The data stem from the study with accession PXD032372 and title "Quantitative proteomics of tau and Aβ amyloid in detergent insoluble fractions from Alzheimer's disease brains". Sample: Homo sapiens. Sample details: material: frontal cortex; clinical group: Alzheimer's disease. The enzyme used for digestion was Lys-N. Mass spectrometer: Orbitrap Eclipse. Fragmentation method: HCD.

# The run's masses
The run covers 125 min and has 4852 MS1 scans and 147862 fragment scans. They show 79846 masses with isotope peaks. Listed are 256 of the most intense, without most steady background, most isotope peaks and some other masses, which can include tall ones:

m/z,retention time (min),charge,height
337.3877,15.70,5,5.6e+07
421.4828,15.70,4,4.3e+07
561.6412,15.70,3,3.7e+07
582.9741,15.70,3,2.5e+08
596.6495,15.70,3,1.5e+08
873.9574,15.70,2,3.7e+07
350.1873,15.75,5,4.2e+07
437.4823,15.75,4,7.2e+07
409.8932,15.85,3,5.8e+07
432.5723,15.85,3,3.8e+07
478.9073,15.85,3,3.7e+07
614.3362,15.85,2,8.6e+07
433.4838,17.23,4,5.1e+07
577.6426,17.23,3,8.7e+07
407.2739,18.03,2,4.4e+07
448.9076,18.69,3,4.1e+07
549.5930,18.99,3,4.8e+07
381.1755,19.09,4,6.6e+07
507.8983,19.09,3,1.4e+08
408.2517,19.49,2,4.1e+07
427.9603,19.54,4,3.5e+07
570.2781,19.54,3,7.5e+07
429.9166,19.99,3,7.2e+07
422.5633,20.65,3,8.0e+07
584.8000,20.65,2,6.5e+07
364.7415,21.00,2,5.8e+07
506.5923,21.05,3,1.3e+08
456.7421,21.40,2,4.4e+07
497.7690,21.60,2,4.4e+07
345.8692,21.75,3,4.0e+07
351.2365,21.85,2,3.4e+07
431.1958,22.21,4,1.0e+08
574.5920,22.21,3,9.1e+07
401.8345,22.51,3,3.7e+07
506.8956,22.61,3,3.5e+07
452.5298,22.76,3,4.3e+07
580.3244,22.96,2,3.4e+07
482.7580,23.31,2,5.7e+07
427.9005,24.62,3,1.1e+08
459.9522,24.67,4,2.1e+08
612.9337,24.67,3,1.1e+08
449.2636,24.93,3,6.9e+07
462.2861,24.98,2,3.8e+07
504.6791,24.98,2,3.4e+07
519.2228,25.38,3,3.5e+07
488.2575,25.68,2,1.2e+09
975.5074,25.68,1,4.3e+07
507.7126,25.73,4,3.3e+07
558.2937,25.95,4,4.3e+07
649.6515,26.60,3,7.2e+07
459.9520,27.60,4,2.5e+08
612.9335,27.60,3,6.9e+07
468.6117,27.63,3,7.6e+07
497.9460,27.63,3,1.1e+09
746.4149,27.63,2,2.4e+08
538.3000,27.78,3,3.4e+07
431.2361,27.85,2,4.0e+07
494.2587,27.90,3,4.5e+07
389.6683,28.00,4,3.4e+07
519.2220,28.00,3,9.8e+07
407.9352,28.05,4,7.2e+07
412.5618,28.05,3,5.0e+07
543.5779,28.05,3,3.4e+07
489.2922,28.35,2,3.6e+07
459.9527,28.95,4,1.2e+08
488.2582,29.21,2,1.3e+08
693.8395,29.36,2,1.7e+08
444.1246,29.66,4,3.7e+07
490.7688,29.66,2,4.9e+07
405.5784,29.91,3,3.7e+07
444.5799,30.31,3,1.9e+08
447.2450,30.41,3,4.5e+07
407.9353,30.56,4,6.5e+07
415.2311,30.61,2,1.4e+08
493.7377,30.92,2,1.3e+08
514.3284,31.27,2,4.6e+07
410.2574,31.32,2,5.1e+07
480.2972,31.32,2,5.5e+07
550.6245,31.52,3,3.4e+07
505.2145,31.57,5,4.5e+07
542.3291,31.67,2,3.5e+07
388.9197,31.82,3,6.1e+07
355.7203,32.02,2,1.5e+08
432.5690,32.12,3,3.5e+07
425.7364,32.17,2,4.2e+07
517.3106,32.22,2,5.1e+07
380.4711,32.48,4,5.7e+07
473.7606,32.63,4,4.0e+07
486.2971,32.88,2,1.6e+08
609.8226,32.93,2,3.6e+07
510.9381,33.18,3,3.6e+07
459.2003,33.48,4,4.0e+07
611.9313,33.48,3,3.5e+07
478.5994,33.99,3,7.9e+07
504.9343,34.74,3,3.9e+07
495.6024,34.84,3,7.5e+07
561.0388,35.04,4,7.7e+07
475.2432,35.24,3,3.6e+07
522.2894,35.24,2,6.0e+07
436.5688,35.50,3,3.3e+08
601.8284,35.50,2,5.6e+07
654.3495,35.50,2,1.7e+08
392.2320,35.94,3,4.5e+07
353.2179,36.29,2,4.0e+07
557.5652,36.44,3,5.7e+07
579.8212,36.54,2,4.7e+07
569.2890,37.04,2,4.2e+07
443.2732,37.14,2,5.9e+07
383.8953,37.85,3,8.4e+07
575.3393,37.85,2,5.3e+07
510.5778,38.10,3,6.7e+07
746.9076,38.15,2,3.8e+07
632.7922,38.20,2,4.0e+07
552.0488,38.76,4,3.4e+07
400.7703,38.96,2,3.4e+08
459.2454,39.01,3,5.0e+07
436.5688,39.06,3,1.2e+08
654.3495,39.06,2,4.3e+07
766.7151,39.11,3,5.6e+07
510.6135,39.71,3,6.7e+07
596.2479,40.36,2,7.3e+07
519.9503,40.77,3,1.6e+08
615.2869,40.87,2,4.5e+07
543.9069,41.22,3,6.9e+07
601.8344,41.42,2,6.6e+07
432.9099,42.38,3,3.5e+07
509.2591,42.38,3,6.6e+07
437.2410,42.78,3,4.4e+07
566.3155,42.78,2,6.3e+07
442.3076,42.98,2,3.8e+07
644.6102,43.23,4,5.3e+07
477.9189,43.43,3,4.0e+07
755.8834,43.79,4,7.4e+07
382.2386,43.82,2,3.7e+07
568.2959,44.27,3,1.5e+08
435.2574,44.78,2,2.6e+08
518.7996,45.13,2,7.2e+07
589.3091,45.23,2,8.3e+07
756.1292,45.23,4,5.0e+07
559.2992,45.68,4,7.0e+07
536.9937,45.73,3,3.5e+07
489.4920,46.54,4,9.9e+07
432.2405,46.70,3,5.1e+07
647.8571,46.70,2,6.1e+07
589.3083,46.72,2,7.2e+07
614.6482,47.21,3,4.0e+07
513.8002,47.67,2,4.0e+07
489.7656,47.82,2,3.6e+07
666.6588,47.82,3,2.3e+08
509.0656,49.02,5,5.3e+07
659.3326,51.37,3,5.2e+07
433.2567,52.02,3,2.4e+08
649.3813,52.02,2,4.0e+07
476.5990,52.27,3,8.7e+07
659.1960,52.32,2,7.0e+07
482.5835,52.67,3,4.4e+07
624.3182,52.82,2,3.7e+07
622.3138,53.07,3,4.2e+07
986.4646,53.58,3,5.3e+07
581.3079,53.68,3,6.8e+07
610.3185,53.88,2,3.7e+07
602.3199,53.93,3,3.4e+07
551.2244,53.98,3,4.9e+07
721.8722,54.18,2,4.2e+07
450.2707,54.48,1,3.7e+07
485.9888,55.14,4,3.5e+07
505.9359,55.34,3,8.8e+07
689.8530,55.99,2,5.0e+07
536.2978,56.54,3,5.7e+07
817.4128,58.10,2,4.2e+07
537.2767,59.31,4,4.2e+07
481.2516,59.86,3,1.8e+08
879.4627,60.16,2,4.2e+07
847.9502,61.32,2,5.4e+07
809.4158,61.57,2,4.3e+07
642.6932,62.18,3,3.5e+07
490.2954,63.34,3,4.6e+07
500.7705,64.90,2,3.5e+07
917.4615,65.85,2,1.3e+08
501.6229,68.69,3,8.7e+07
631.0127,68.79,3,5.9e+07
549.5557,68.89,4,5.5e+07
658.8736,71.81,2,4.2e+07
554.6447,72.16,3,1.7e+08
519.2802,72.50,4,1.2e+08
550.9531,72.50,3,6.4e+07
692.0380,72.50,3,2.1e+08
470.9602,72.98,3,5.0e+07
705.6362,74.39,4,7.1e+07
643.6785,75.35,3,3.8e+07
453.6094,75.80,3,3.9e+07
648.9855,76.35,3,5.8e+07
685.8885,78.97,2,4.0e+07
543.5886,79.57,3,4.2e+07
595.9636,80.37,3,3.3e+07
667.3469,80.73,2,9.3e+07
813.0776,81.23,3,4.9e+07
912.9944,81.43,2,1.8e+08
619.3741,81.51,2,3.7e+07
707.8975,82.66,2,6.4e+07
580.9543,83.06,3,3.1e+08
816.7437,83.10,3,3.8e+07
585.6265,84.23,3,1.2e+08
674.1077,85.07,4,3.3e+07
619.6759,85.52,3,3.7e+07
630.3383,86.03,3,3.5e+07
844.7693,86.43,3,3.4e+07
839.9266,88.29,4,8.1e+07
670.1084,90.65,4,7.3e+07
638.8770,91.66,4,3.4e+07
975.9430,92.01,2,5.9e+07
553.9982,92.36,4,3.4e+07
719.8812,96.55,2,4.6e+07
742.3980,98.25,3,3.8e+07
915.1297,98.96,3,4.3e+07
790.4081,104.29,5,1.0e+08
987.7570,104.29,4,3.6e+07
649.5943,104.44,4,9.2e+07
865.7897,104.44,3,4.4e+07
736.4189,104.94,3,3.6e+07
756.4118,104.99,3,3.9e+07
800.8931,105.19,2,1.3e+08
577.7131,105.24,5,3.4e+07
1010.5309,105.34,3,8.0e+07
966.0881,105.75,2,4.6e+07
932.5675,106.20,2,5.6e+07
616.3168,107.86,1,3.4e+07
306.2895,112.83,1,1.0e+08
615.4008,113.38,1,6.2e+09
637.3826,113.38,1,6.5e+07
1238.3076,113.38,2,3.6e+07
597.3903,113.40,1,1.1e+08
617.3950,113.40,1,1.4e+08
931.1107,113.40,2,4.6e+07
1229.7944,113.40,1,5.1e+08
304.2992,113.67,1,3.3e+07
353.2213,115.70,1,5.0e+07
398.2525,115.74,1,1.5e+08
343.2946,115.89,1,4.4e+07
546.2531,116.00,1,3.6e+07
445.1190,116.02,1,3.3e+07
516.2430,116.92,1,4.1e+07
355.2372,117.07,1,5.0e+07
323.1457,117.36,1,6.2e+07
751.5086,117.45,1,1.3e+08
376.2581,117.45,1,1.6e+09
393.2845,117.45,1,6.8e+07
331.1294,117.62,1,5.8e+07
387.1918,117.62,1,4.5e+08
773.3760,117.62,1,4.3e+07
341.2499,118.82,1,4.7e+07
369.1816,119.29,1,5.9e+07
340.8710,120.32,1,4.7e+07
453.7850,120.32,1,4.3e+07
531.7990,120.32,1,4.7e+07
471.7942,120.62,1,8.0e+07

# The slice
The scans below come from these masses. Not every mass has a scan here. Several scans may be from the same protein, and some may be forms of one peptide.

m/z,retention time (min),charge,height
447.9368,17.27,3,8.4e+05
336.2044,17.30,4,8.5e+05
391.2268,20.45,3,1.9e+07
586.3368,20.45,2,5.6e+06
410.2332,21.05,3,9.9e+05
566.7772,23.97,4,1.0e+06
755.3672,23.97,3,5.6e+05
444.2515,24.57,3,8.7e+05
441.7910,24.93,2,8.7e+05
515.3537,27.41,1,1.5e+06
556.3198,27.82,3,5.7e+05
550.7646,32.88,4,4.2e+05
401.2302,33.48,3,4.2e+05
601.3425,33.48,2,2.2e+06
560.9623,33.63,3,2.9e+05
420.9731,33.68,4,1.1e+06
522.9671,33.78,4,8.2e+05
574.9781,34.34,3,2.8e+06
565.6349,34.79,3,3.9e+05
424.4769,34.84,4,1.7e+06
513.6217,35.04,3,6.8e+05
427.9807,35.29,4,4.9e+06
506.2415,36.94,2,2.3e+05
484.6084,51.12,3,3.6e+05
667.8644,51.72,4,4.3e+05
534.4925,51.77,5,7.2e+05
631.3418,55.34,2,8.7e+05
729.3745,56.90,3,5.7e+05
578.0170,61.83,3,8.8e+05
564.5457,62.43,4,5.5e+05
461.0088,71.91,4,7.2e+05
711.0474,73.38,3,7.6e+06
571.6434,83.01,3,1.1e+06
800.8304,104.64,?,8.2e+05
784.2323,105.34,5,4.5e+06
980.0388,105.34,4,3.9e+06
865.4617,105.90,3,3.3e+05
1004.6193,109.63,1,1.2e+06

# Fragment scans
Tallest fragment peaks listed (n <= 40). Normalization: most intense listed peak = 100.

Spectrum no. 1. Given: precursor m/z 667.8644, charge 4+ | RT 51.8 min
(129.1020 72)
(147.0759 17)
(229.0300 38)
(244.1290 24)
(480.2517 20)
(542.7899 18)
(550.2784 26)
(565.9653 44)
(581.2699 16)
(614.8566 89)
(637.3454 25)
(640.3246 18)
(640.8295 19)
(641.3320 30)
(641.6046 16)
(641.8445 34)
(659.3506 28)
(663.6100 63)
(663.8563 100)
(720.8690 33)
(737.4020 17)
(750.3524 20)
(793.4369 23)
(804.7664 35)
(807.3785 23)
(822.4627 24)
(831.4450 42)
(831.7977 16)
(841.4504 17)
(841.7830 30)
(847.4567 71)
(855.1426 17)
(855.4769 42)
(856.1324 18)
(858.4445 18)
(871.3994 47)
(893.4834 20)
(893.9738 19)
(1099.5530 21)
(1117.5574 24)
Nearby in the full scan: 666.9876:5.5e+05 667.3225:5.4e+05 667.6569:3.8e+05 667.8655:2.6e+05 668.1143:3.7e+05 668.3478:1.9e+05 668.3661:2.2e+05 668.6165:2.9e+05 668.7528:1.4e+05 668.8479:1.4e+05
Putative IDs: {"KQVRELEAELEDERKQRALAVAS": "90%"}
Peak identities: 614.86 y11++; 663.61 precursor-NH3++++; 663.86 y12-NH3++; 720.87 b12++; 793.44 y14++; 804.77 y21+++; 831.45 b21+++; 847.46 y22+++; 855.14 b22+++; 855.48 b22+++ iso1; 893.48 y16++

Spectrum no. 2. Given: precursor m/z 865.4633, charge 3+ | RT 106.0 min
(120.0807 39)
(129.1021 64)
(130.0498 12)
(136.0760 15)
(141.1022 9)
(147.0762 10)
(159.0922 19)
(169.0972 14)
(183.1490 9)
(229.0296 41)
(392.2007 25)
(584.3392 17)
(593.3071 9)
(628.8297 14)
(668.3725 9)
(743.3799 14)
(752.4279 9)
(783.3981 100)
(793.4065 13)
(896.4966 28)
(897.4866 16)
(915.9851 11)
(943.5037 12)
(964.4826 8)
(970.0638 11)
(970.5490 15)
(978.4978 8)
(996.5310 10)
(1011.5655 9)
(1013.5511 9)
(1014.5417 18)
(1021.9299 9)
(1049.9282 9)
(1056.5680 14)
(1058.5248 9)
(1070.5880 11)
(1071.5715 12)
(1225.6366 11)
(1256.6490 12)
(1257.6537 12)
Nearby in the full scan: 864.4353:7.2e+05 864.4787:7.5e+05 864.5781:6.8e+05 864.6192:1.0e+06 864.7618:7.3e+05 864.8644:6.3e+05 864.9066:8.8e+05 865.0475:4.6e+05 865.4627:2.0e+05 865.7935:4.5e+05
Putative IDs: {"KEGNASGVSLLEALDTILPPTRPTD": "90%"}
Peak identities: 392.20 y7++; 593.31 b12++; 628.83 b13++; 743.38 b8; 783.40 y7; 793.41 b16++; 896.50 y8; 897.49 b18-H2O++; 1056.57 b11; 1225.64 y11; 1256.65 b13; 1257.65 b13 iso1

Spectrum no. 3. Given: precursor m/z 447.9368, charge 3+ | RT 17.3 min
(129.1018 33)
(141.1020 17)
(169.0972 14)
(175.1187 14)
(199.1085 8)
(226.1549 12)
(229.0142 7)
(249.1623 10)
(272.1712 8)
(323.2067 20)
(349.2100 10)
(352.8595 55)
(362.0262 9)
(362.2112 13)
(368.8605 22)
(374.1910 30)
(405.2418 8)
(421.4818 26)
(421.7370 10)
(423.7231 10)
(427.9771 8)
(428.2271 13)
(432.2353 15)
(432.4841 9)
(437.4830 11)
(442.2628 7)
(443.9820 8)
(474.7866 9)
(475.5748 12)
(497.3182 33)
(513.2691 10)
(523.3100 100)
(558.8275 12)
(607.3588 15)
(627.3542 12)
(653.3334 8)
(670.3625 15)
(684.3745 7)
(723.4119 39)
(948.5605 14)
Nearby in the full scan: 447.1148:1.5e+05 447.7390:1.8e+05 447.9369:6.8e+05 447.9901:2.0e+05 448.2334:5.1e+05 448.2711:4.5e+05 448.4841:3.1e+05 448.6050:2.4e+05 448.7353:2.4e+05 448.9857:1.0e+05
Putative IDs: {"KPAPPKPEPKPR": "90%", "KPAPPKPEPRPK": "5%"}
More than one peptide fits the precursor and some of the fragments.
Peak identities, taking the likeliest candidate: 141.10 internal PA-CO; 169.10 internal PA; 175.12 y1; 226.15 b2; 249.16 y4++; 272.17 y2; 323.21 internal PPK; 349.21 y9+++; 362.21 y6++; 405.24 y11+++; 442.26 precursor-NH3+++; 474.79 y8++; 497.32 y4; 523.31 y9++; 558.83 y10++; 607.36 y11++; 723.41 y6; 948.56 y8

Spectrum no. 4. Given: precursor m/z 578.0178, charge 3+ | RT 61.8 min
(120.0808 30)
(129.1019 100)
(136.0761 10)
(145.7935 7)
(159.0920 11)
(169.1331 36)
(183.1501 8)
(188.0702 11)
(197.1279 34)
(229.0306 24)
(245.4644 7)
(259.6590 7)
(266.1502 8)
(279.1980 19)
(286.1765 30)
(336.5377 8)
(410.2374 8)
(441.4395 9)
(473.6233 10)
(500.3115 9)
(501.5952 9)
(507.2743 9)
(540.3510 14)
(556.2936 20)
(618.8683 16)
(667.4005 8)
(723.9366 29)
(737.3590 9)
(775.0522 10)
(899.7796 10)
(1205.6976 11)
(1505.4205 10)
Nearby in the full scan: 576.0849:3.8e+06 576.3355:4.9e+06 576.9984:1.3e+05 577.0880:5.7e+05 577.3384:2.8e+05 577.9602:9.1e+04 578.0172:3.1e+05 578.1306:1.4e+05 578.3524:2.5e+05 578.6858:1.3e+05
Putative IDs: {"KIANILKDKDPPIPVA": "90%"}
Peak identities: 286.18 y3; 410.24 b4-NH3; 540.35 b5; 618.87 b11++; 667.40 b12++; 723.94 b13++

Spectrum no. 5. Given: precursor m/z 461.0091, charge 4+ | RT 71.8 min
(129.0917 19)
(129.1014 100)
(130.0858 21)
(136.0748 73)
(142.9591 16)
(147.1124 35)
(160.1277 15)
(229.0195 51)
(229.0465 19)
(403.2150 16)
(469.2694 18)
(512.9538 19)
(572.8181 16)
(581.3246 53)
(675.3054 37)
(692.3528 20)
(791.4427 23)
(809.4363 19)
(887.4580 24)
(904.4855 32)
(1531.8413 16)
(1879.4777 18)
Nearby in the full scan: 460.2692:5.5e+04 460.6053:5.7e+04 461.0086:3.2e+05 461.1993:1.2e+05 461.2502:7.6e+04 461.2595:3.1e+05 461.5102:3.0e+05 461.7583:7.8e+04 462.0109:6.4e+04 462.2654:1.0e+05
Putative IDs: {"KRYDEIVKEVSAYIK": "90%"}
Peak identities: 129.10 y1-H2O; 130.09 y1-NH3; 136.07 imm(Y); 147.11 y1; 403.22 b6++; 469.27 y8++; 581.32 y5; 675.31 b5-NH3; 809.44 y7; 887.46 b7-NH3; 904.49 b7

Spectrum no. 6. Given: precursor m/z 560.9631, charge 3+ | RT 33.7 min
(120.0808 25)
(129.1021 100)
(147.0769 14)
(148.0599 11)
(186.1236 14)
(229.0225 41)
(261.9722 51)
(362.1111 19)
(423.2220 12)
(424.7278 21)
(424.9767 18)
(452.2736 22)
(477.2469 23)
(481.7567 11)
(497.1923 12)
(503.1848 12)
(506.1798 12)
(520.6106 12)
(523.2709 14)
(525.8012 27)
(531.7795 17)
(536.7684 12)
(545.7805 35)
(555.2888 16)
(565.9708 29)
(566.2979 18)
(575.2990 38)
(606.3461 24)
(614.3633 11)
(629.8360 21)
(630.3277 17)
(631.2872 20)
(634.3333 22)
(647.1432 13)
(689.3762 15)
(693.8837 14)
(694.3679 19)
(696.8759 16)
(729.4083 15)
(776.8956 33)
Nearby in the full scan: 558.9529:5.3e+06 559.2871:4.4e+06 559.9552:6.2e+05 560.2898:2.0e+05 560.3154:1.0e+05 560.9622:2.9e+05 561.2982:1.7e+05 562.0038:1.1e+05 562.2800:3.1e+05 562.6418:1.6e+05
Putative IDs: {"KC[+57.0215]GGIDKRTIEKFE": "90%"}
Peak identities: 120.08 imm(F); 148.06 y1; 423.22 y3; 525.80 y8++; 555.29 precursor-NH3+++; 629.84 b11++; 631.29 b6; 693.88 b12++; 696.88 y12++; 776.90 y13++

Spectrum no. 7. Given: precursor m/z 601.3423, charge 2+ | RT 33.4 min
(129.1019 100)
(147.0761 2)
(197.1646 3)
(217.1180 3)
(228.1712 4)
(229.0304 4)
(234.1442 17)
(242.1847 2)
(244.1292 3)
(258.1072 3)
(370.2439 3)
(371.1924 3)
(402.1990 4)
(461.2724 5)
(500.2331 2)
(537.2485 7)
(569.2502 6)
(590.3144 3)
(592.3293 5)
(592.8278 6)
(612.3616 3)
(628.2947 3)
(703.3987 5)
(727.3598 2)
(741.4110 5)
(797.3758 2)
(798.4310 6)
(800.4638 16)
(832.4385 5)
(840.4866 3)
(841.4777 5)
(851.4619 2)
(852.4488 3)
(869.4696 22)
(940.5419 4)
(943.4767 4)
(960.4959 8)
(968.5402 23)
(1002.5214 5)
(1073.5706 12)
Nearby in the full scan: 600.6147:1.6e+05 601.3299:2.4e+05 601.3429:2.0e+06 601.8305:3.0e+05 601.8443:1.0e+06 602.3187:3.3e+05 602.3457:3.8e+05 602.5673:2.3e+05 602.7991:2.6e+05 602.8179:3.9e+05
Putative IDs: {"KLQELEGAVKS": "99%"}
Peak identities: 217.12 y2-NH3; 228.17 internal VK; 234.14 y2; 242.18 b2; 258.11 internal QE; 370.24 b3; 371.19 internal LQE; 461.27 y5; 500.23 internal QELE; 590.31 y6; 592.33 precursor-H2O++; 592.83 precursor-NH3++; 612.36 b5; 703.40 y7; 741.41 b6; 798.43 b7; 832.44 y8; 841.48 a8; 851.46 b8-H2O; 852.45 b8-NH3; 869.47 b8; 940.54 a9; 943.48 y9-NH3; 960.50 y9; 968.54 b9; 1073.57 y10

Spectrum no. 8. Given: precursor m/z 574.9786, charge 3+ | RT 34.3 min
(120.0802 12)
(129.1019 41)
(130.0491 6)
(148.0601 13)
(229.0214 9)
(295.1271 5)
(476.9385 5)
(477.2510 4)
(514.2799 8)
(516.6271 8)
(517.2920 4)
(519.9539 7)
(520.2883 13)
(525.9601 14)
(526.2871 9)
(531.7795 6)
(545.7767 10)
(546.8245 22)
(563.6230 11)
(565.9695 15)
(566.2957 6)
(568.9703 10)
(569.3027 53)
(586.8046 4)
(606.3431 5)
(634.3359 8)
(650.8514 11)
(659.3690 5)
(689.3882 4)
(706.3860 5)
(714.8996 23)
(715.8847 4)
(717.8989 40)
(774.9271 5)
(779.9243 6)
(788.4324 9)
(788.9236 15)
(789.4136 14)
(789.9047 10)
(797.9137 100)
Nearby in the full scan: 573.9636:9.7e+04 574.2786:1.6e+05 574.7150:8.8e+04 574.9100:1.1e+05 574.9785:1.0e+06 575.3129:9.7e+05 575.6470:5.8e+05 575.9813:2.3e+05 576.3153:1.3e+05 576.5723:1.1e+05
Compared with scan 6, the neutral mass is about 42.05 Da heavier. The peaks in common include scan 6's y1. Moved by the same mass, divided by the ion's charge: that scan's b11++ to 650.85, b12++ to 714.90, y8++ to 546.82, y12++ to 717.90, y13++ to 797.91.
Putative IDs: {"KC[+57.0215]GGIDK[+42.0470]RTIEKFE": "70%", "KC[+57.0215]GGIDKRTIEK[+42.0470]FE": "15%"}
Localization is not certain.
Peak identities, taking the likeliest candidate: 120.08 imm(F); 130.05 y1-H2O; 148.06 y1; 295.13 y2; 546.82 y8++; 568.97 precursor-H2O+++; 569.30 precursor-NH3+++; 650.85 b11++; 689.39 y11++; 706.39 b12-NH3++; 714.90 b12++; 717.90 y12++; 779.92 b13-NH3++; 788.43 b13++; 797.91 y13++

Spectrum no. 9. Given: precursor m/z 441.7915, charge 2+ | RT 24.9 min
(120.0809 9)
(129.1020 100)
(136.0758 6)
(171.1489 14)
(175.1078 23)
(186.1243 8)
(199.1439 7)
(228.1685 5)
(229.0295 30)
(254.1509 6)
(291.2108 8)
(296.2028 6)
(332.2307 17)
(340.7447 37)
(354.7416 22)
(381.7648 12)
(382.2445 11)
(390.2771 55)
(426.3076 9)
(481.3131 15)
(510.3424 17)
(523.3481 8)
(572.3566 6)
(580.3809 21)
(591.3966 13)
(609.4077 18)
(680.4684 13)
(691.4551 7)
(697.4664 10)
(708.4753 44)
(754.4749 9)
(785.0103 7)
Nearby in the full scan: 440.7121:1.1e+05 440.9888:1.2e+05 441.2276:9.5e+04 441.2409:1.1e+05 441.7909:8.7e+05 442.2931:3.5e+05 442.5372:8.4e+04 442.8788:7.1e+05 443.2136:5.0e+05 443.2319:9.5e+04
Putative IDs: {"KGPVKVVVG": "99%"}
Peak identities: 175.11 y2; 186.12 b2; 254.15 internal GPV; 296.20 b6-H2O++; 354.74 b7++; 382.24 b4; 426.31 internal VKVV; 510.34 b5; 591.40 b6-H2O; 609.41 b6; 691.46 b7-NH3; 697.47 y7; 708.48 b7; 754.47 y8

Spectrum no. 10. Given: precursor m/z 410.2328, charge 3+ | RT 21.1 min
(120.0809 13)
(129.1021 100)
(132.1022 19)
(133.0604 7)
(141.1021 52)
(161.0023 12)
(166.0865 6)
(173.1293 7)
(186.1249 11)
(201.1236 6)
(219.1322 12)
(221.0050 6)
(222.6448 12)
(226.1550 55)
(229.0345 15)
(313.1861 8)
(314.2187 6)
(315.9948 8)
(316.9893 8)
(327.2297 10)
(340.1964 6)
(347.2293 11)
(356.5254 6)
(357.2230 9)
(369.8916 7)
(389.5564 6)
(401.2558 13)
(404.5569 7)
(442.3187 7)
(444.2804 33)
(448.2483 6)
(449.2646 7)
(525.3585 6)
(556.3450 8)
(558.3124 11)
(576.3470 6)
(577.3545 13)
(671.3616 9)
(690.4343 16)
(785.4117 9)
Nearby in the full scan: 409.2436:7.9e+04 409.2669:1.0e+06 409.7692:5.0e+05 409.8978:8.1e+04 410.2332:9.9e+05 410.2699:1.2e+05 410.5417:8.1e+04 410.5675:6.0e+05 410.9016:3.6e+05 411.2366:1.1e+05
Putative IDs: {"GKKLEDNPKSL": "70%", "KK[+57.0215]LEDNPKSL": "10%"}
Peak identities, taking the likeliest candidate: 132.10 y1; 186.12 b2; 201.12 y2-H2O; 219.13 y2; 222.64 y4++; 313.19 internal PKS; 314.22 b3; 340.20 internal NPK; 347.23 y3; 404.56 precursor-NH3+++; 444.28 y4; 556.35 b5; 671.36 b6; 785.41 b7

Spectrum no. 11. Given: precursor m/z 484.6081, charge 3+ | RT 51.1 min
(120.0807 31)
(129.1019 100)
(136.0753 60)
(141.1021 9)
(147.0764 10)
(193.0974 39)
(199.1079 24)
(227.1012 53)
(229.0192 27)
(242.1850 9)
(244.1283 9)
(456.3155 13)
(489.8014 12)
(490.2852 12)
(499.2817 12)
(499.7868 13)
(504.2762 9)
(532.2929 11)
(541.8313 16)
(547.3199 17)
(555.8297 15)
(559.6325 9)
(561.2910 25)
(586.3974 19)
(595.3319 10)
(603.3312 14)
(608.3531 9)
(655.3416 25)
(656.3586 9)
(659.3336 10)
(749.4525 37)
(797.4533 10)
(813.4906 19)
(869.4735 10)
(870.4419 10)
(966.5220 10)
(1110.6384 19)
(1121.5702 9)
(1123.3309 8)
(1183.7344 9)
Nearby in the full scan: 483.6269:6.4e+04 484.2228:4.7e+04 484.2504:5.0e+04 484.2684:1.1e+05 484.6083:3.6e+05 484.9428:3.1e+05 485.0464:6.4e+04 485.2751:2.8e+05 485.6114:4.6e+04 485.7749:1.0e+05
Putative IDs: {"KITIKNDPSLPEP": "90%"}
Peak identities: 227.10 y2-H2O; 242.19 b2; 456.32 b4; 490.29 b9-H2O++; 499.28 b9++; 499.79 b9++ iso1; 547.32 b10-NH3++; 555.83 b10++; 813.49 b7; 1110.64 b10

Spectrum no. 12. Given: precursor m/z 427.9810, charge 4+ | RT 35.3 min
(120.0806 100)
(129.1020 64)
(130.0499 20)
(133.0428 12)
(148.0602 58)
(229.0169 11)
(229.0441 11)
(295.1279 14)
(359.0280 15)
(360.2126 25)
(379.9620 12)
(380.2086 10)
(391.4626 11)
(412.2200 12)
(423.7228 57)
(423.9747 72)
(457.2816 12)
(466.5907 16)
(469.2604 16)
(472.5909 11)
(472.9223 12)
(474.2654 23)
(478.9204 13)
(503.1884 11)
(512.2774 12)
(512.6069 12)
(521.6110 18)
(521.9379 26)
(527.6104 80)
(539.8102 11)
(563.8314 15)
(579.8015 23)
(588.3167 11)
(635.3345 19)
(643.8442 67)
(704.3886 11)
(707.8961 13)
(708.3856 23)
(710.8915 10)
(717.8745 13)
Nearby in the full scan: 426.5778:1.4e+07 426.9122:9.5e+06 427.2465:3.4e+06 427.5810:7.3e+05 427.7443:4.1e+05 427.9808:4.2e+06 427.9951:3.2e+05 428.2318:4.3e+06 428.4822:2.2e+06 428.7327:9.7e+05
Putative IDs: {"KC[+57.0215]GGIDKR[+28.0313]TIEKFE": "20%", "KC[+57.0215]GGIDK[+28.0313]RTIEKFE": "15%"}
Localization is not certain.
Peak identities, taking the likeliest candidate: 120.08 imm(F); 130.05 y1-H2O; 133.04 imm(C(cam)); 148.06 y1; 295.13 y2; 360.21 y8+++; 423.72 precursor-NH3++++; 423.97 precursor-NH3++++ iso1; 474.27 y12+++; 527.61 y13+++; 539.81 y8++; 588.32 y9-H2O++; 635.33 b11-NH3++; 643.84 b11++; 707.90 b12++; 710.89 y12++

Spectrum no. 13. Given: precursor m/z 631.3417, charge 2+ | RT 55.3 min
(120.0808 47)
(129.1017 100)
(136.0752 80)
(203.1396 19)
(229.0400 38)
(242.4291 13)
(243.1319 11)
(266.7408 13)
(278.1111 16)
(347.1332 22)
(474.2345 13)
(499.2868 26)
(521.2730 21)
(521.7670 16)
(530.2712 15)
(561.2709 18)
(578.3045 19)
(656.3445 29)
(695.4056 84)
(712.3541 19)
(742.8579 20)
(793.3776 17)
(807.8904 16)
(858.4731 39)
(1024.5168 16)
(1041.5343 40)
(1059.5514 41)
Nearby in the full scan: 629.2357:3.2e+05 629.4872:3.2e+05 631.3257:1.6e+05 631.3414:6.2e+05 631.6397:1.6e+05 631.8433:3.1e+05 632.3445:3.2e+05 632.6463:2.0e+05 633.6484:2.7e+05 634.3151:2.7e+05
Putative IDs: {"KQLEPVYNSLA": "90%"}
Peak identities: 136.08 imm(Y); 203.14 y2; 243.13 internal LE; 278.11 internal YN; 474.23 internal PVYN; 499.29 b4; 521.27 b9-H2O++; 521.77 b9-NH3++; 530.27 b9++; 561.27 internal PVYNS; 578.30 b10-NH3++; 695.41 b6; 858.47 b7; 1041.53 b9-H2O; 1059.55 b9

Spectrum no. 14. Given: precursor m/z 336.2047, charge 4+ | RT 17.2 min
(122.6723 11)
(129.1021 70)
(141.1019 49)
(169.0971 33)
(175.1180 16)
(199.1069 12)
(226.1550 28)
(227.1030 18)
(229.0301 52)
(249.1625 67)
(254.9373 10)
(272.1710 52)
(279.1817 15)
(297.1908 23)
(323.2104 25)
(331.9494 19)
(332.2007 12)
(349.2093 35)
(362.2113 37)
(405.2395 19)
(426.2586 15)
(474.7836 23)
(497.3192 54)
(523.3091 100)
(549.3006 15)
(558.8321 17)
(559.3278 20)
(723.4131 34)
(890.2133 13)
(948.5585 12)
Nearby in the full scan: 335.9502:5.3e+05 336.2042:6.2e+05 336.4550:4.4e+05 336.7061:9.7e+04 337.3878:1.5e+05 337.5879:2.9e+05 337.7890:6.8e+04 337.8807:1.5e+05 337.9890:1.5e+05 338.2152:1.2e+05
The same neutral mass as scan 3, at another charge and at about the same time. Recurring here: scan 3's y6, y6++, y8, y8++, y9++, y9+++, y10++ and y11+++.
Putative IDs: {"KPAPPKPEPKPR": "95%"}
Peak identities: 141.10 internal PA-CO; 169.10 internal PA; 175.12 y1; 199.11 internal PE-CO; 226.16 b2; 227.10 internal PE; 249.16 y4++; 272.17 y2; 279.18 b3-H2O; 297.19 b3; 331.95 precursor-NH3++++; 332.20 precursor-NH3++++ iso1; 349.21 y9+++; 362.21 y6++; 405.24 y11+++; 426.26 y7++; 474.78 y8++; 497.32 y4; 523.31 y9++; 549.30 internal PPKPE; 558.83 y10++; 723.41 y6; 948.56 y8

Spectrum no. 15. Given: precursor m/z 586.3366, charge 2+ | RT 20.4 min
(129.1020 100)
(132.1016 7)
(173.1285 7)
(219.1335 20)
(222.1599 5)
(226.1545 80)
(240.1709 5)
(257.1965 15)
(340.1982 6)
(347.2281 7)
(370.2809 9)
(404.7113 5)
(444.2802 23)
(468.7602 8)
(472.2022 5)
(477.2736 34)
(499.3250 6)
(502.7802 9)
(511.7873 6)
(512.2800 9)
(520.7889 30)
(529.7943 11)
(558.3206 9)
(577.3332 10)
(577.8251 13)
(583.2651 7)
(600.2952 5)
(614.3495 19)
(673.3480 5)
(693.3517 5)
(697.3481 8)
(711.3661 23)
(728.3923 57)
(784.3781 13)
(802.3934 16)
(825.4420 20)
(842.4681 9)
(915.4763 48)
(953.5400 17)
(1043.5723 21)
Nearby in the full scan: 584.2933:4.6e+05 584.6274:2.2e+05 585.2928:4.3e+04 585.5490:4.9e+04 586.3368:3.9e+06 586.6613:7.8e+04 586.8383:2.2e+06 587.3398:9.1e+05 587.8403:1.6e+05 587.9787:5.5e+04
Putative IDs: {"KKLEDNPKSL": "99%"}
Peak identities: 132.10 y1; 219.13 y2; 226.15 internal PK; 240.17 b2-NH3; 257.20 b2; 340.20 internal NPK; 347.23 y3; 370.28 b3; 404.71 b7-NH3++; 444.28 y4; 468.76 b8-NH3++; 472.20 internal LEDN; 477.27 b8++; 499.33 b4; 511.79 b9-H2O++; 512.28 b9-NH3++; 520.79 b9++; 558.32 y5; 577.33 precursor-H2O++; 577.83 precursor-NH3++; 614.35 b5; 673.35 y6; 711.37 b6-NH3; 728.39 b6; 784.38 y7-H2O; 802.39 y7; 825.44 b7; 915.48 y8; 953.54 b8; 1043.57 y9

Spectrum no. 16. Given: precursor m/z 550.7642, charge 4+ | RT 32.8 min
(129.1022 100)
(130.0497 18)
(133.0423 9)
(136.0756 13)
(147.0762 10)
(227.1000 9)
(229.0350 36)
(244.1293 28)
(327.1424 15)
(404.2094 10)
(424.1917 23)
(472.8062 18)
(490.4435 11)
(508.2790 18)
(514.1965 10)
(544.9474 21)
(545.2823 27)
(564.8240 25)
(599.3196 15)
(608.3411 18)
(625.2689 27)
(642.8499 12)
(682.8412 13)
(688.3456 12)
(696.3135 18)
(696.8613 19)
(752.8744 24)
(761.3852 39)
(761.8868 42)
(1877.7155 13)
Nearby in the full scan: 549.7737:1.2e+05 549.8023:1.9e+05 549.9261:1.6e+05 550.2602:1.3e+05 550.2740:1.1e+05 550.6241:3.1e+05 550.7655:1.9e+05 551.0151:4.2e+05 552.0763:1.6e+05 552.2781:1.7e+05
Putative IDs: {"KVTSALSRDGISC[+57.0215]EASNPHGN": "90%"}
Peak identities: 133.04 imm(C(cam)); 327.14 y3; 424.19 y4; 508.28 b10++; 564.82 b11++; 608.34 b12++; 625.27 y6; 688.35 b13++; 696.31 y7; 752.87 b14++

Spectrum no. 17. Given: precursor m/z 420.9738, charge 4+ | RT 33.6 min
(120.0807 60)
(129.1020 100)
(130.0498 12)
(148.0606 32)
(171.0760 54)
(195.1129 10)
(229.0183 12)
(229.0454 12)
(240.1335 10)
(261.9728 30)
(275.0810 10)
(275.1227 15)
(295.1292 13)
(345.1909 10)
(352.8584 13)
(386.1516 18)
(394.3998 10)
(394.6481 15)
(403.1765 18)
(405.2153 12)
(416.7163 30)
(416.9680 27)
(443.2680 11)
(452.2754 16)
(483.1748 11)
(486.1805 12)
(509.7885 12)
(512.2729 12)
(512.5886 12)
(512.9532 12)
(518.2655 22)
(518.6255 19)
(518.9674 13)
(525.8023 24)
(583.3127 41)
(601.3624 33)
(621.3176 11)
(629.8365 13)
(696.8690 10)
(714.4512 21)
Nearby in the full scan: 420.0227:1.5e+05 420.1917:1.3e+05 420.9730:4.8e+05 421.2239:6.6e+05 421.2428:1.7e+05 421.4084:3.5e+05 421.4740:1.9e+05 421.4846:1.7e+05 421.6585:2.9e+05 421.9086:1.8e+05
Same neutral mass as scan 6, at another charge and at about the same time. The peaks in common include scan 6's b11++, y1 and y8++.
Putative IDs: {"KC[+57.0215]GGIDKRTIEKFE": "99%"}
Peak identities: 120.08 imm(F); 130.05 y1-H2O; 148.06 y1; 275.08 internal C[+57.0215]GG; 295.13 y2; 386.15 b4-NH3; 403.18 b4; 405.22 y3-H2O; 416.72 precursor-NH3++++; 416.97 precursor-NH3++++ iso1; 518.27 y13+++; 525.80 y8++; 583.31 y9++; 621.32 b11-NH3++; 629.84 b11++

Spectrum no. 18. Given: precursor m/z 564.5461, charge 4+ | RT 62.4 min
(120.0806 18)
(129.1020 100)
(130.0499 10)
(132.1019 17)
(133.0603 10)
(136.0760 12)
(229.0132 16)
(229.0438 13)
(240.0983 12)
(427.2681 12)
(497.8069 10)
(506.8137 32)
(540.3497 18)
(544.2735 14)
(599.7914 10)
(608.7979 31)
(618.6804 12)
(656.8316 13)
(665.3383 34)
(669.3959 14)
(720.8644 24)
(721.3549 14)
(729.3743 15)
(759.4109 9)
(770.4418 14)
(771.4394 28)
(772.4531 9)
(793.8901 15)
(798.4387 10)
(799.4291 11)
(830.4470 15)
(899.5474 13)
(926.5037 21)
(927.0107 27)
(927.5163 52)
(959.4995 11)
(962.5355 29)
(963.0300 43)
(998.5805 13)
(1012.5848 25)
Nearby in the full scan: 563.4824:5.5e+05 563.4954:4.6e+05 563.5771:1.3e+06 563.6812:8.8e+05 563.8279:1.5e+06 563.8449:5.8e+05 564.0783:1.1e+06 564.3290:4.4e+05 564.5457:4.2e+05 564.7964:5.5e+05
Putative IDs: {"KIGQLEEQLEQEAKERAAAN": "99%"}
Peak identities: 133.06 y1; 427.27 b4; 540.35 b5; 544.27 y10++; 599.79 y11-H2O++; 608.80 y11++; 656.83 y12-NH3++; 665.34 y12++; 669.40 b6; 720.86 y13-NH3++; 729.37 y13++; 759.41 y7; 770.44 a7; 793.89 y14++; 798.44 b7; 830.45 y8; 926.50 b8; 959.50 y9

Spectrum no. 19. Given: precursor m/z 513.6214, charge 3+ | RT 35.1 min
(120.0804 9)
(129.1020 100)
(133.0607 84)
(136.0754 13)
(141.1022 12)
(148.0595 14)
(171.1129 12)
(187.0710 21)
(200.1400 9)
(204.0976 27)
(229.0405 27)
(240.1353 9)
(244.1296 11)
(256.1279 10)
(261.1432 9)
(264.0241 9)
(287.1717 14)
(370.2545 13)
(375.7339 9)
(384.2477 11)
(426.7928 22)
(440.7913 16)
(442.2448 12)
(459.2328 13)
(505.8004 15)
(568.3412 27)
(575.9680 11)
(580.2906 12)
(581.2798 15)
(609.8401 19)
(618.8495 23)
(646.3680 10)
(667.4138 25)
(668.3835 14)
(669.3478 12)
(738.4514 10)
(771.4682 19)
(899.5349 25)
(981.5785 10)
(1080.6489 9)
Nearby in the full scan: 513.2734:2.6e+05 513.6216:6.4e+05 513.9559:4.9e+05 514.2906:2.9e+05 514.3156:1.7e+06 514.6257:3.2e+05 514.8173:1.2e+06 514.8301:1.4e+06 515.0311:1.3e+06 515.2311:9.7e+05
Putative IDs: {"KASPALVAKDPGTVAN": "99%"}
Peak identities: 133.06 y1; 187.07 y2-NH3; 200.14 b2; 204.10 y2; 256.13 internal ASP; 287.17 b3; 568.34 b6; 609.84 b13-H2O++; 618.85 b13++; 667.41 b7; 668.38 b14++; 738.45 b8; 981.58 b10

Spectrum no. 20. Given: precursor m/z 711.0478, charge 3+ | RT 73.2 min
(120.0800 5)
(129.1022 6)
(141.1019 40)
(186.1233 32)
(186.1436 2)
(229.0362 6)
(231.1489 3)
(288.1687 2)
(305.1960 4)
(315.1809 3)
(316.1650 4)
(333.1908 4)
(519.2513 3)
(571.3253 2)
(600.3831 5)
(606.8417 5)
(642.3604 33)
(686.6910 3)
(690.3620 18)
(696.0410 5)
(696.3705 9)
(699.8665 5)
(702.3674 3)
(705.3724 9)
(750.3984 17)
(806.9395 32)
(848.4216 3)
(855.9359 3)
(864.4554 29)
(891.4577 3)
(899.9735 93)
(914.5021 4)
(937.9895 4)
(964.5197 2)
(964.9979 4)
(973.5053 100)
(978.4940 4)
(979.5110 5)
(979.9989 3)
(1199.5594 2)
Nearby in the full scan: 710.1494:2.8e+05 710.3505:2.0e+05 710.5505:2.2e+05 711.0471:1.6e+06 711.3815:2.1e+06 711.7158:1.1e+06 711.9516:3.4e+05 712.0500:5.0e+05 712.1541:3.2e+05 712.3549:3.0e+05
Putative IDs: none found

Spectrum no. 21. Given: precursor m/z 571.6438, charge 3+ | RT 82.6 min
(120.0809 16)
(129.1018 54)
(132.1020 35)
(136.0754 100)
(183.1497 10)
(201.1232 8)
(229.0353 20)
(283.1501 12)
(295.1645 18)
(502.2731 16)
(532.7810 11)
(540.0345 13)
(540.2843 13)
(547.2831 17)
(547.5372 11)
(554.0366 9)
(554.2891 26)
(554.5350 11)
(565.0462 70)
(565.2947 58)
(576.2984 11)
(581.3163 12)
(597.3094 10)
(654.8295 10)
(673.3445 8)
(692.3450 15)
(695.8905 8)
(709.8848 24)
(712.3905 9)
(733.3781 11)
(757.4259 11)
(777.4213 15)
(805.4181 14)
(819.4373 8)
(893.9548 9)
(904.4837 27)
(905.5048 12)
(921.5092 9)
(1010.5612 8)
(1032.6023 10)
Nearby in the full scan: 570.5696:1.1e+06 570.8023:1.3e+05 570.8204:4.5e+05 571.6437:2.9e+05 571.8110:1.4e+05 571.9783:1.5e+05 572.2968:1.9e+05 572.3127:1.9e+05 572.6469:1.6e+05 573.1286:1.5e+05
Putative IDs: {"KRYDEIVKEVSAYI": "99%"}
Peak identities: 132.10 y1; 136.08 imm(Y); 295.16 y2; 581.32 b9++; 709.88 b12++; 777.42 a6; 805.42 b6; 904.48 b7

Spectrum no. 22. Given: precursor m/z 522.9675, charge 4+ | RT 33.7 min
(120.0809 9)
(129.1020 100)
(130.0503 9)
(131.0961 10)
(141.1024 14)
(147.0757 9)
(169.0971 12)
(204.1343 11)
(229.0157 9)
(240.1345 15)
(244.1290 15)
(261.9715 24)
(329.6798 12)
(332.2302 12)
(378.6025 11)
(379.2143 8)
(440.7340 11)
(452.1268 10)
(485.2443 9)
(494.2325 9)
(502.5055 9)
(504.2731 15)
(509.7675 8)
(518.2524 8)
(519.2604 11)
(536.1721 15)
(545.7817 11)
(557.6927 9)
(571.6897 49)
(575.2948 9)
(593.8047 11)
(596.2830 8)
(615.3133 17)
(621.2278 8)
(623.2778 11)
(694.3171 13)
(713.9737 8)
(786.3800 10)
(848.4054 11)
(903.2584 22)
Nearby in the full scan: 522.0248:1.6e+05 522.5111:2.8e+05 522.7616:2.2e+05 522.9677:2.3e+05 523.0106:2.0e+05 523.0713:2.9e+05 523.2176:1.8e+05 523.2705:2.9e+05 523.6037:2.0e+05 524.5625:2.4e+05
Putative IDs: no confident match

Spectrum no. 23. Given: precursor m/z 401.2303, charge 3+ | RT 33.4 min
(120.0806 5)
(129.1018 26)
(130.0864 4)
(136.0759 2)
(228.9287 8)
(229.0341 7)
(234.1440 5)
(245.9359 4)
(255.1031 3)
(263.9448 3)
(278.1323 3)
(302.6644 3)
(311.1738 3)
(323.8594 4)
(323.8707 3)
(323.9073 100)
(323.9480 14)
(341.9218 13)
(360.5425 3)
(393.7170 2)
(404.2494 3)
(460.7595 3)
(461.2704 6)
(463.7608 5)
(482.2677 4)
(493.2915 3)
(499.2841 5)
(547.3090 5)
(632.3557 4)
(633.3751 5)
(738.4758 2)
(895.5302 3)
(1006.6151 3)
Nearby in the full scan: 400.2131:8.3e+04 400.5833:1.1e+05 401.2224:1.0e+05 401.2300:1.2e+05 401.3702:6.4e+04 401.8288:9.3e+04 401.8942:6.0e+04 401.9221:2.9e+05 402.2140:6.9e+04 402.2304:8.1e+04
Putative IDs: {"KLQELEGAVKS": "90%"}
Peak identities: 234.14 y2; 404.25 y4; 461.27 y5; 482.27 b4-NH3; 499.28 b4

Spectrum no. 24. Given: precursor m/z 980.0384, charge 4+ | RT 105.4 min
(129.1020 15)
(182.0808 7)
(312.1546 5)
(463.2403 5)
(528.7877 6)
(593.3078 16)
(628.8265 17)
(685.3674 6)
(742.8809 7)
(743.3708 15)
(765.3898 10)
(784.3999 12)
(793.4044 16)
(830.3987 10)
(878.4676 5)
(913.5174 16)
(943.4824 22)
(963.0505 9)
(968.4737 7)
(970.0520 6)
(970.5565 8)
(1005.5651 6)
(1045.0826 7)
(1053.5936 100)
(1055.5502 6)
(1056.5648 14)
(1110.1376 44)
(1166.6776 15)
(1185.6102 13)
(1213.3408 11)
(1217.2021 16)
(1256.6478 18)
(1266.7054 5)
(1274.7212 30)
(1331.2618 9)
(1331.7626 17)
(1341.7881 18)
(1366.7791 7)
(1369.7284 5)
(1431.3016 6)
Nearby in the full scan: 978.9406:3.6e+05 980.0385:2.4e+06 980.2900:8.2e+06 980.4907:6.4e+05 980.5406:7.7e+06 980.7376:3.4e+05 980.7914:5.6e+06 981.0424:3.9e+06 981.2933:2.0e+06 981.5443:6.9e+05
Relative to scan 2, the neutral mass is about 1322.76 Da heavier. Shared peaks include scan 2's b8, b11, b12++, b13, b13++ and b16++. Shifted by that mass, divided by the ion's charge: that scan's y7++ to 1053.59 (y18++ here).
Putative IDs: {"KEGNASGVSLLEALDTILPPTRPTDKPLRLPLQDVY": "90%"}
Peak identities: 182.08 y1; 463.24 b10-H2O++; 528.79 b11++; 593.31 b12++; 628.83 b13++; 685.37 b14++; 742.88 b15++; 743.37 b8; 784.40 b16-H2O++; 793.40 b16++; 830.40 b9; 943.48 b10; 1053.59 y18++; 1056.56 b11; 1110.14 y19++; 1166.68 y20++; 1185.61 b12; 1217.20 y21++; 1256.65 b13; 1274.72 y22++; 1331.26 y23++; 1331.76 y23++ iso1; 1341.79 y11; 1366.78 y24++; 1369.73 b14; 1431.30 y25++

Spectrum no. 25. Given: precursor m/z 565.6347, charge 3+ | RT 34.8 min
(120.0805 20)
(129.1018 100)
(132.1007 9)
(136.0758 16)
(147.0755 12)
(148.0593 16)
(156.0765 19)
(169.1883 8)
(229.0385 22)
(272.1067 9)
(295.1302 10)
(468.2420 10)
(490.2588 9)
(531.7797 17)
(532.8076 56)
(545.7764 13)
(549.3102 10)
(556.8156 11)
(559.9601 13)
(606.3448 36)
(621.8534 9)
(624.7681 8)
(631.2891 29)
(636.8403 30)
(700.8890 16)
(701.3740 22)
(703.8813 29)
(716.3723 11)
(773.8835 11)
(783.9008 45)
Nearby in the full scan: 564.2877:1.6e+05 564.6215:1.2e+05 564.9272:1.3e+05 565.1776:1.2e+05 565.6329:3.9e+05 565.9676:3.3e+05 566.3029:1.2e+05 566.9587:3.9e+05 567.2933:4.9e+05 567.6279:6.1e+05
Putative IDs: {"KC[+57.0215]GGIDKR[+14.0157]TIEKFE": "25%", "KC[+57.0215]GGIDK[+14.0157]RTIEKFE": "10%"}
Localization is not certain.
Peak identities, taking the likeliest candidate: 120.08 imm(F); 148.06 y1; 272.11 b2-NH3; 295.13 y2; 532.81 y8++; 559.96 precursor-NH3+++; 631.29 b6; 636.84 b11++; 700.89 b12++; 703.88 y12++; 783.90 y13++

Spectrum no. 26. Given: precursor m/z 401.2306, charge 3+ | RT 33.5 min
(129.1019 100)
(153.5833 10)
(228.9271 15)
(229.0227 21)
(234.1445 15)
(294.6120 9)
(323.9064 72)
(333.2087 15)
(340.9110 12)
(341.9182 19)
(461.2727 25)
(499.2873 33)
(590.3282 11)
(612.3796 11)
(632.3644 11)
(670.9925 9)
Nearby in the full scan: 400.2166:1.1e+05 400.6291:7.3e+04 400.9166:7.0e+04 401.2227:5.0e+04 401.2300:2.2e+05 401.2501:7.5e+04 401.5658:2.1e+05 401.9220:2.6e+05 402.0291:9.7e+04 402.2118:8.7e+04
The same precursor as scan 23 and at about the same time. The peaks in common include scan 23's b4, y2 and y5.
Putative IDs: {"KLQELEGAVKS": "99%"}
Peak identities: 234.14 y2; 333.21 y3; 461.27 y5; 499.29 b4; 612.38 b5

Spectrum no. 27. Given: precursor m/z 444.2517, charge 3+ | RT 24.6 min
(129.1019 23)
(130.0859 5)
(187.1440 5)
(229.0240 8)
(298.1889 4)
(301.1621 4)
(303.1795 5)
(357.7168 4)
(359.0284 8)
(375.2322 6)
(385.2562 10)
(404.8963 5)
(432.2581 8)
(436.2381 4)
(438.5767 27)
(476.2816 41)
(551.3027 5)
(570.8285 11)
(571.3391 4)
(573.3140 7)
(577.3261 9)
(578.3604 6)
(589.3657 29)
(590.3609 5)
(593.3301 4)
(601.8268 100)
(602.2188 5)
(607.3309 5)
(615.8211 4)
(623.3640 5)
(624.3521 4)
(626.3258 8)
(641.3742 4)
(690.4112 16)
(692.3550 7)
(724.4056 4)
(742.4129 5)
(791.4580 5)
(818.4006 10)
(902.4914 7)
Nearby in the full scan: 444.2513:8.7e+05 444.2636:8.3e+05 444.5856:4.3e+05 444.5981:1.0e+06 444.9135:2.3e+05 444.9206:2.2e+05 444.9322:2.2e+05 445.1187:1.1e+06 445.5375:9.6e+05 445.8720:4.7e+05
Putative IDs: {"KGSRPIDTSRLT": "99%"}
Peak identities: 301.16 internal GSR; 438.58 precursor-NH3+++; 476.28 y4; 573.31 y10++; 577.33 y5; 601.83 y11++; 692.36 y6; 902.49 y8

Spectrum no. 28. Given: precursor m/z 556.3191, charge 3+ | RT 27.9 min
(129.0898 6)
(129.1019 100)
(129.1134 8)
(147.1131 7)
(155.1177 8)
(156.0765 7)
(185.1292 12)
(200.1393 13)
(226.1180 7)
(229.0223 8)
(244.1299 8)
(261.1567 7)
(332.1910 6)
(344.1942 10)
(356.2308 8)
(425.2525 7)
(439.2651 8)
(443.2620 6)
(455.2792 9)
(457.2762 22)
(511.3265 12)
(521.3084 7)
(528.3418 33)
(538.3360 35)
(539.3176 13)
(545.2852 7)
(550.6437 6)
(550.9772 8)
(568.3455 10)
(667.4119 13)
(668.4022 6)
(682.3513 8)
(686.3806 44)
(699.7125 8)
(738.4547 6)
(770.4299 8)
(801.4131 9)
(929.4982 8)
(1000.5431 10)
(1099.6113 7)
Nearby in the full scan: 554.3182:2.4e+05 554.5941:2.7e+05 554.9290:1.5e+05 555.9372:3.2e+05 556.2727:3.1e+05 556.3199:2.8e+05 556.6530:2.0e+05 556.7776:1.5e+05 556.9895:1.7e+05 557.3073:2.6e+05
Relative to scan 19, this peptide measures about 128.09 Da heavier. Recurring here: that scan's b2, b6, b7 and b8. Shifted by that mass: scan 19's y1 to 261.16 (y2 here), y2 to 332.19 (y3 here).
Putative IDs: {"KASPALVAKDPGTVANK": "99%"}
Peak identities: 129.10 y1-H2O; 147.11 y1; 200.14 b2; 244.13 y2-NH3; 261.16 y2; 332.19 y3; 550.64 precursor-NH3+++; 550.98 precursor-NH3+++ iso1; 568.35 b6; 667.41 b7; 686.38 y7; 738.45 b8; 801.41 y8; 929.50 y9; 1000.54 y10; 1099.61 y11

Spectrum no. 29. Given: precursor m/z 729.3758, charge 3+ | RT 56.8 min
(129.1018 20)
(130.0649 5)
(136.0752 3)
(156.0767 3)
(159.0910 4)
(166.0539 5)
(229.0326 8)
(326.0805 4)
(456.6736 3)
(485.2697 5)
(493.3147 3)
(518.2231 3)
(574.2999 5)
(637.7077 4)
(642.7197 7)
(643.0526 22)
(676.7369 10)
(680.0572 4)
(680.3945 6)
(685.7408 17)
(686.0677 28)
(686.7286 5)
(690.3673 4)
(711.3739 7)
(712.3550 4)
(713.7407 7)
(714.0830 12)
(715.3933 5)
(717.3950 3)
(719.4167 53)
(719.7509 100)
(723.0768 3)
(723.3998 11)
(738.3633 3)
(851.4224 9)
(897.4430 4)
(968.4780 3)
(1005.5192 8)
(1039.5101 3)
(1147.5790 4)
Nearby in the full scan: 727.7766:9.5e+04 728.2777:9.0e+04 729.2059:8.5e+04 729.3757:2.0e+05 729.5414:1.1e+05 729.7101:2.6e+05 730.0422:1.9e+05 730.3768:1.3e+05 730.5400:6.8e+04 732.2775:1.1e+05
Putative IDs: {"KNLEPEWAAAASEVKEQTKG": "90%"}
Peak identities: 159.09 imm(W); 485.27 b4; 574.30 y11++; 690.37 y6; 711.37 b6; 738.36 y14++; 851.42 y16++; 897.44 b7; 968.48 b8; 1005.52 y9; 1039.51 b9; 1147.58 y11

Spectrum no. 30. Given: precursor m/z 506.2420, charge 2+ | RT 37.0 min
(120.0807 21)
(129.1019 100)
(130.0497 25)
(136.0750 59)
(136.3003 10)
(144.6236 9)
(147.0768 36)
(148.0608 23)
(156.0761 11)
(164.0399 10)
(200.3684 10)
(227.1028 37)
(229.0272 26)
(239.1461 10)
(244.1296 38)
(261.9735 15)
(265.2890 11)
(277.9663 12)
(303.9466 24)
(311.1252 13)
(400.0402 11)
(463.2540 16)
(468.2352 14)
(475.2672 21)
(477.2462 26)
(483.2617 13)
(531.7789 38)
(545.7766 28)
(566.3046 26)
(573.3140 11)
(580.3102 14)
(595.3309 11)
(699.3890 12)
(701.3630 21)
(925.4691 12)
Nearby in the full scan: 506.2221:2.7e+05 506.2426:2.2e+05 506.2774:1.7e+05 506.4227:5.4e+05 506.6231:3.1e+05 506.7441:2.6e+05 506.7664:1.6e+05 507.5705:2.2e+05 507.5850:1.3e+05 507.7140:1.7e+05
Putative IDs: {"KQFAPEYE": "75%"}
Peak identities: 120.08 imm(F); 130.05 y1-H2O; 136.08 imm(Y); 148.06 y1; 239.15 b2-H2O; 311.13 y2; 475.27 b4; 701.36 b6

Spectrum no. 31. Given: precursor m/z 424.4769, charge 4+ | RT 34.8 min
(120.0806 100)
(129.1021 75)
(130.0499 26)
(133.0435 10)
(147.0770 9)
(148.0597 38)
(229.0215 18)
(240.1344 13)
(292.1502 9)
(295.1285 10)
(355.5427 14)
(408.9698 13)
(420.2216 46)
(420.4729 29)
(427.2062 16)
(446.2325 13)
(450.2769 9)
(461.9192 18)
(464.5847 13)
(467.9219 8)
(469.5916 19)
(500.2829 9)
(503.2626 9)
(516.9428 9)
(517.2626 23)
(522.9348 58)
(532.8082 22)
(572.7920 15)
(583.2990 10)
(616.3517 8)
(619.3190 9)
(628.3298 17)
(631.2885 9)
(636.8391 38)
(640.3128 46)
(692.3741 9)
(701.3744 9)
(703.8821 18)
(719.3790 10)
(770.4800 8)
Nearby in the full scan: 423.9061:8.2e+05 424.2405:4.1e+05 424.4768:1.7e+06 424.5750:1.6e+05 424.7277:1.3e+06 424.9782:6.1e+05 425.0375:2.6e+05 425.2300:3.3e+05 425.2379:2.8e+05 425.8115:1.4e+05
Putative IDs: {"KC[+57.0215]GGIDKR[+14.0157]TIEKFE": "25%", "KC[+57.0215]GGIDK[+14.0157]RTIEKFE": "10%"}
Localization is not certain.
Peak identities, taking the likeliest candidate: 120.08 imm(F); 130.05 y1-H2O; 133.04 imm(C(cam)); 148.06 y1; 295.13 y2; 355.54 y8+++; 420.22 precursor-NH3++++; 420.47 precursor-NH3++++ iso1; 469.59 y12+++; 522.93 y13+++; 532.81 y8++; 628.33 b11-NH3++; 631.29 b6; 636.84 b11++; 692.37 b12-NH3++; 703.88 y12++

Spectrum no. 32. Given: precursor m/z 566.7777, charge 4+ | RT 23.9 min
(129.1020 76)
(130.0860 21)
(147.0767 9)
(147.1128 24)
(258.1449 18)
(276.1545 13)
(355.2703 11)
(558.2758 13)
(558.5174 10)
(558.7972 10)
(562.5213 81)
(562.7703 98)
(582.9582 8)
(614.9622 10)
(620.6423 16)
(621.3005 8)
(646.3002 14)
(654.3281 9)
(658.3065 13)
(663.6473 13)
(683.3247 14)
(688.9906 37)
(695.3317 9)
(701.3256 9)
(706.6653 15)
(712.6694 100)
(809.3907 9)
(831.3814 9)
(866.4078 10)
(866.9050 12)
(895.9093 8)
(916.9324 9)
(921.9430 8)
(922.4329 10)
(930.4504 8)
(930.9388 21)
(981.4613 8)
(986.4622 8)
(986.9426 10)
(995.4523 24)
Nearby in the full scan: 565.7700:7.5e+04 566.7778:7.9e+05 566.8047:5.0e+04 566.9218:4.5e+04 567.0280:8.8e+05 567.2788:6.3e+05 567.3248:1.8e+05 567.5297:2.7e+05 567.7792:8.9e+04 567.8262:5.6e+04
Putative IDs: {"KAQFERDLQTRDEQNEEK": "99%"}
Peak identities: 129.10 y1-H2O; 130.09 y1-NH3; 147.11 y1; 258.14 y2-H2O; 276.15 y2; 558.80 b9++; 562.52 precursor-NH3++++; 562.77 precursor-NH3++++ iso1; 620.64 b15+++; 646.30 y15+++; 663.65 b16+++; 688.99 y16+++; 695.33 y11++; 706.67 b17+++; 712.67 y17+++; 809.39 b13++; 921.94 b15-NH3++; 930.45 b15++; 986.46 b16-NH3++

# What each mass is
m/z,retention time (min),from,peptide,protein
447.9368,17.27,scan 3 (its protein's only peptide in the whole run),KPAPPKPEPKPR,HMGN3 (rests on one peptide)
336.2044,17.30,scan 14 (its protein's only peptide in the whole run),KPAPPKPEPKPR,HMGN3 (rests on one peptide)
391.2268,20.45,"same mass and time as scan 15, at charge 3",KKLEDNPKSL,EEF1A2
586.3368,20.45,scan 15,KKLEDNPKSL,EEF1A2
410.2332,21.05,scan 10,GKKLEDNPKSL (uncertain),-
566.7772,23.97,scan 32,KAQFERDLQTRDEQNEEK,MYH10
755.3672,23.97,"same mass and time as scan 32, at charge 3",KAQFERDLQTRDEQNEEK,MYH10
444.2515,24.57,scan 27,KGSRPIDTSRLT,EIF4G1
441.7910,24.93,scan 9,KGPVKVVVG,PDIA4
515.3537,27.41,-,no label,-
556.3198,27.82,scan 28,KASPALVAKDPGTVANK,STAM
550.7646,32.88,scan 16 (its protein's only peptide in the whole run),KVTSALSRDGISC[+57.0215]EASNPHGN,BCAM (rests on one peptide)
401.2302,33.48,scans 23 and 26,KLQELEGAVKS,MYH10
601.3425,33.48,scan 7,KLQELEGAVKS,MYH10
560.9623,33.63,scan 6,KC[+57.0215]GGIDKRTIEKFE,EEF1A2 (or a close relative)
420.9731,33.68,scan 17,KC[+57.0215]GGIDKRTIEKFE,EEF1A2 (or a close relative)
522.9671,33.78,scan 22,no label,-
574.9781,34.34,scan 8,KC[+57.0215]GGIDK[+42.0470]RTIEKFE (site uncertain),EEF1A2 (or a close relative)
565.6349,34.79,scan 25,KC[+57.0215]GGIDKR[+14.0157]TIEKFE (only a guess),"EEF1A2 (or a close relative), if the peptide is right"
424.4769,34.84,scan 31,KC[+57.0215]GGIDKR[+14.0157]TIEKFE (only a guess),"EEF1A2 (or a close relative), if the peptide is right"
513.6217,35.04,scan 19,KASPALVAKDPGTVAN,STAM
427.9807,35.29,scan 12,KC[+57.0215]GGIDKR[+28.0313]TIEKFE (only a guess),"EEF1A2 (or a close relative), if the peptide is right"
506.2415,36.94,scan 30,KQFAPEYE (uncertain),"PDIA4, if the peptide is right"
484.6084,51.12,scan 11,KITIKNDPSLPEP,NARS1
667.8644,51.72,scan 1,KQVRELEAELEDERKQRALAVAS,MYH10
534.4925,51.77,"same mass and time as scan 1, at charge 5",KQVRELEAELEDERKQRALAVAS,MYH10
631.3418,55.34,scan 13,KQLEPVYNSLA,PDIA4
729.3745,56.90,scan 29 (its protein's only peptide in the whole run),KNLEPEWAAAASEVKEQTKG,PDIA6 (rests on one peptide)
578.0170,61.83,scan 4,KIANILKDKDPPIPVA,PDIA4
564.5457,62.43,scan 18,KIGQLEEQLEQEAKERAAAN,MYH10
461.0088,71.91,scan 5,KRYDEIVKEVSAYIK,EEF1A2
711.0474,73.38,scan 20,no label,-
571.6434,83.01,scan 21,KRYDEIVKEVSAYI,EEF1A2
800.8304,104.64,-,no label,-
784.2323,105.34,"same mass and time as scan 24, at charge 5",KEGNASGVSLLEALDTILPPTRPTDKPLRLPLQDVY,EEF1A2
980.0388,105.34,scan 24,KEGNASGVSLLEALDTILPPTRPTDKPLRLPLQDVY,EEF1A2
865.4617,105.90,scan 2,KEGNASGVSLLEALDTILPPTRPTD,EEF1A2
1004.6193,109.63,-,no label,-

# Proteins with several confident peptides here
- Scans 1, 7, 18, 23, 26 and 32: 4 peptides of Myosin-10 (MYH10, P35580). These scans cover residues 1573-1590, 1596-1618, 1800-1810 and 1822-1841 of its 1976 residues.
- Scans 2, 5, 6, 8, 15, 17, 21 and 24: 6 peptides of Elongation factor 1-alpha 2 (EEF1A2, Q05639). These scans cover residues 30-43, 165-179, 219-254 and 385-394 of its 463 residues. 1 of the peptides could also come from a close relative. Scans 12, 25 and 31 may belong here too.
- Scans 4, 9 and 13: 3 peptides of Protein disulfide-isomerase A4 (PDIA4, P13667). These scans cover residues 103-118, 524-532 and 559-569 of its 645 residues. Scan 30 may belong here too.
- Scans 19 and 28: 2 peptides of Signal transducing adapter molecule 1 (STAM, Q92783). These scans cover residues 154-170 of its 540 residues.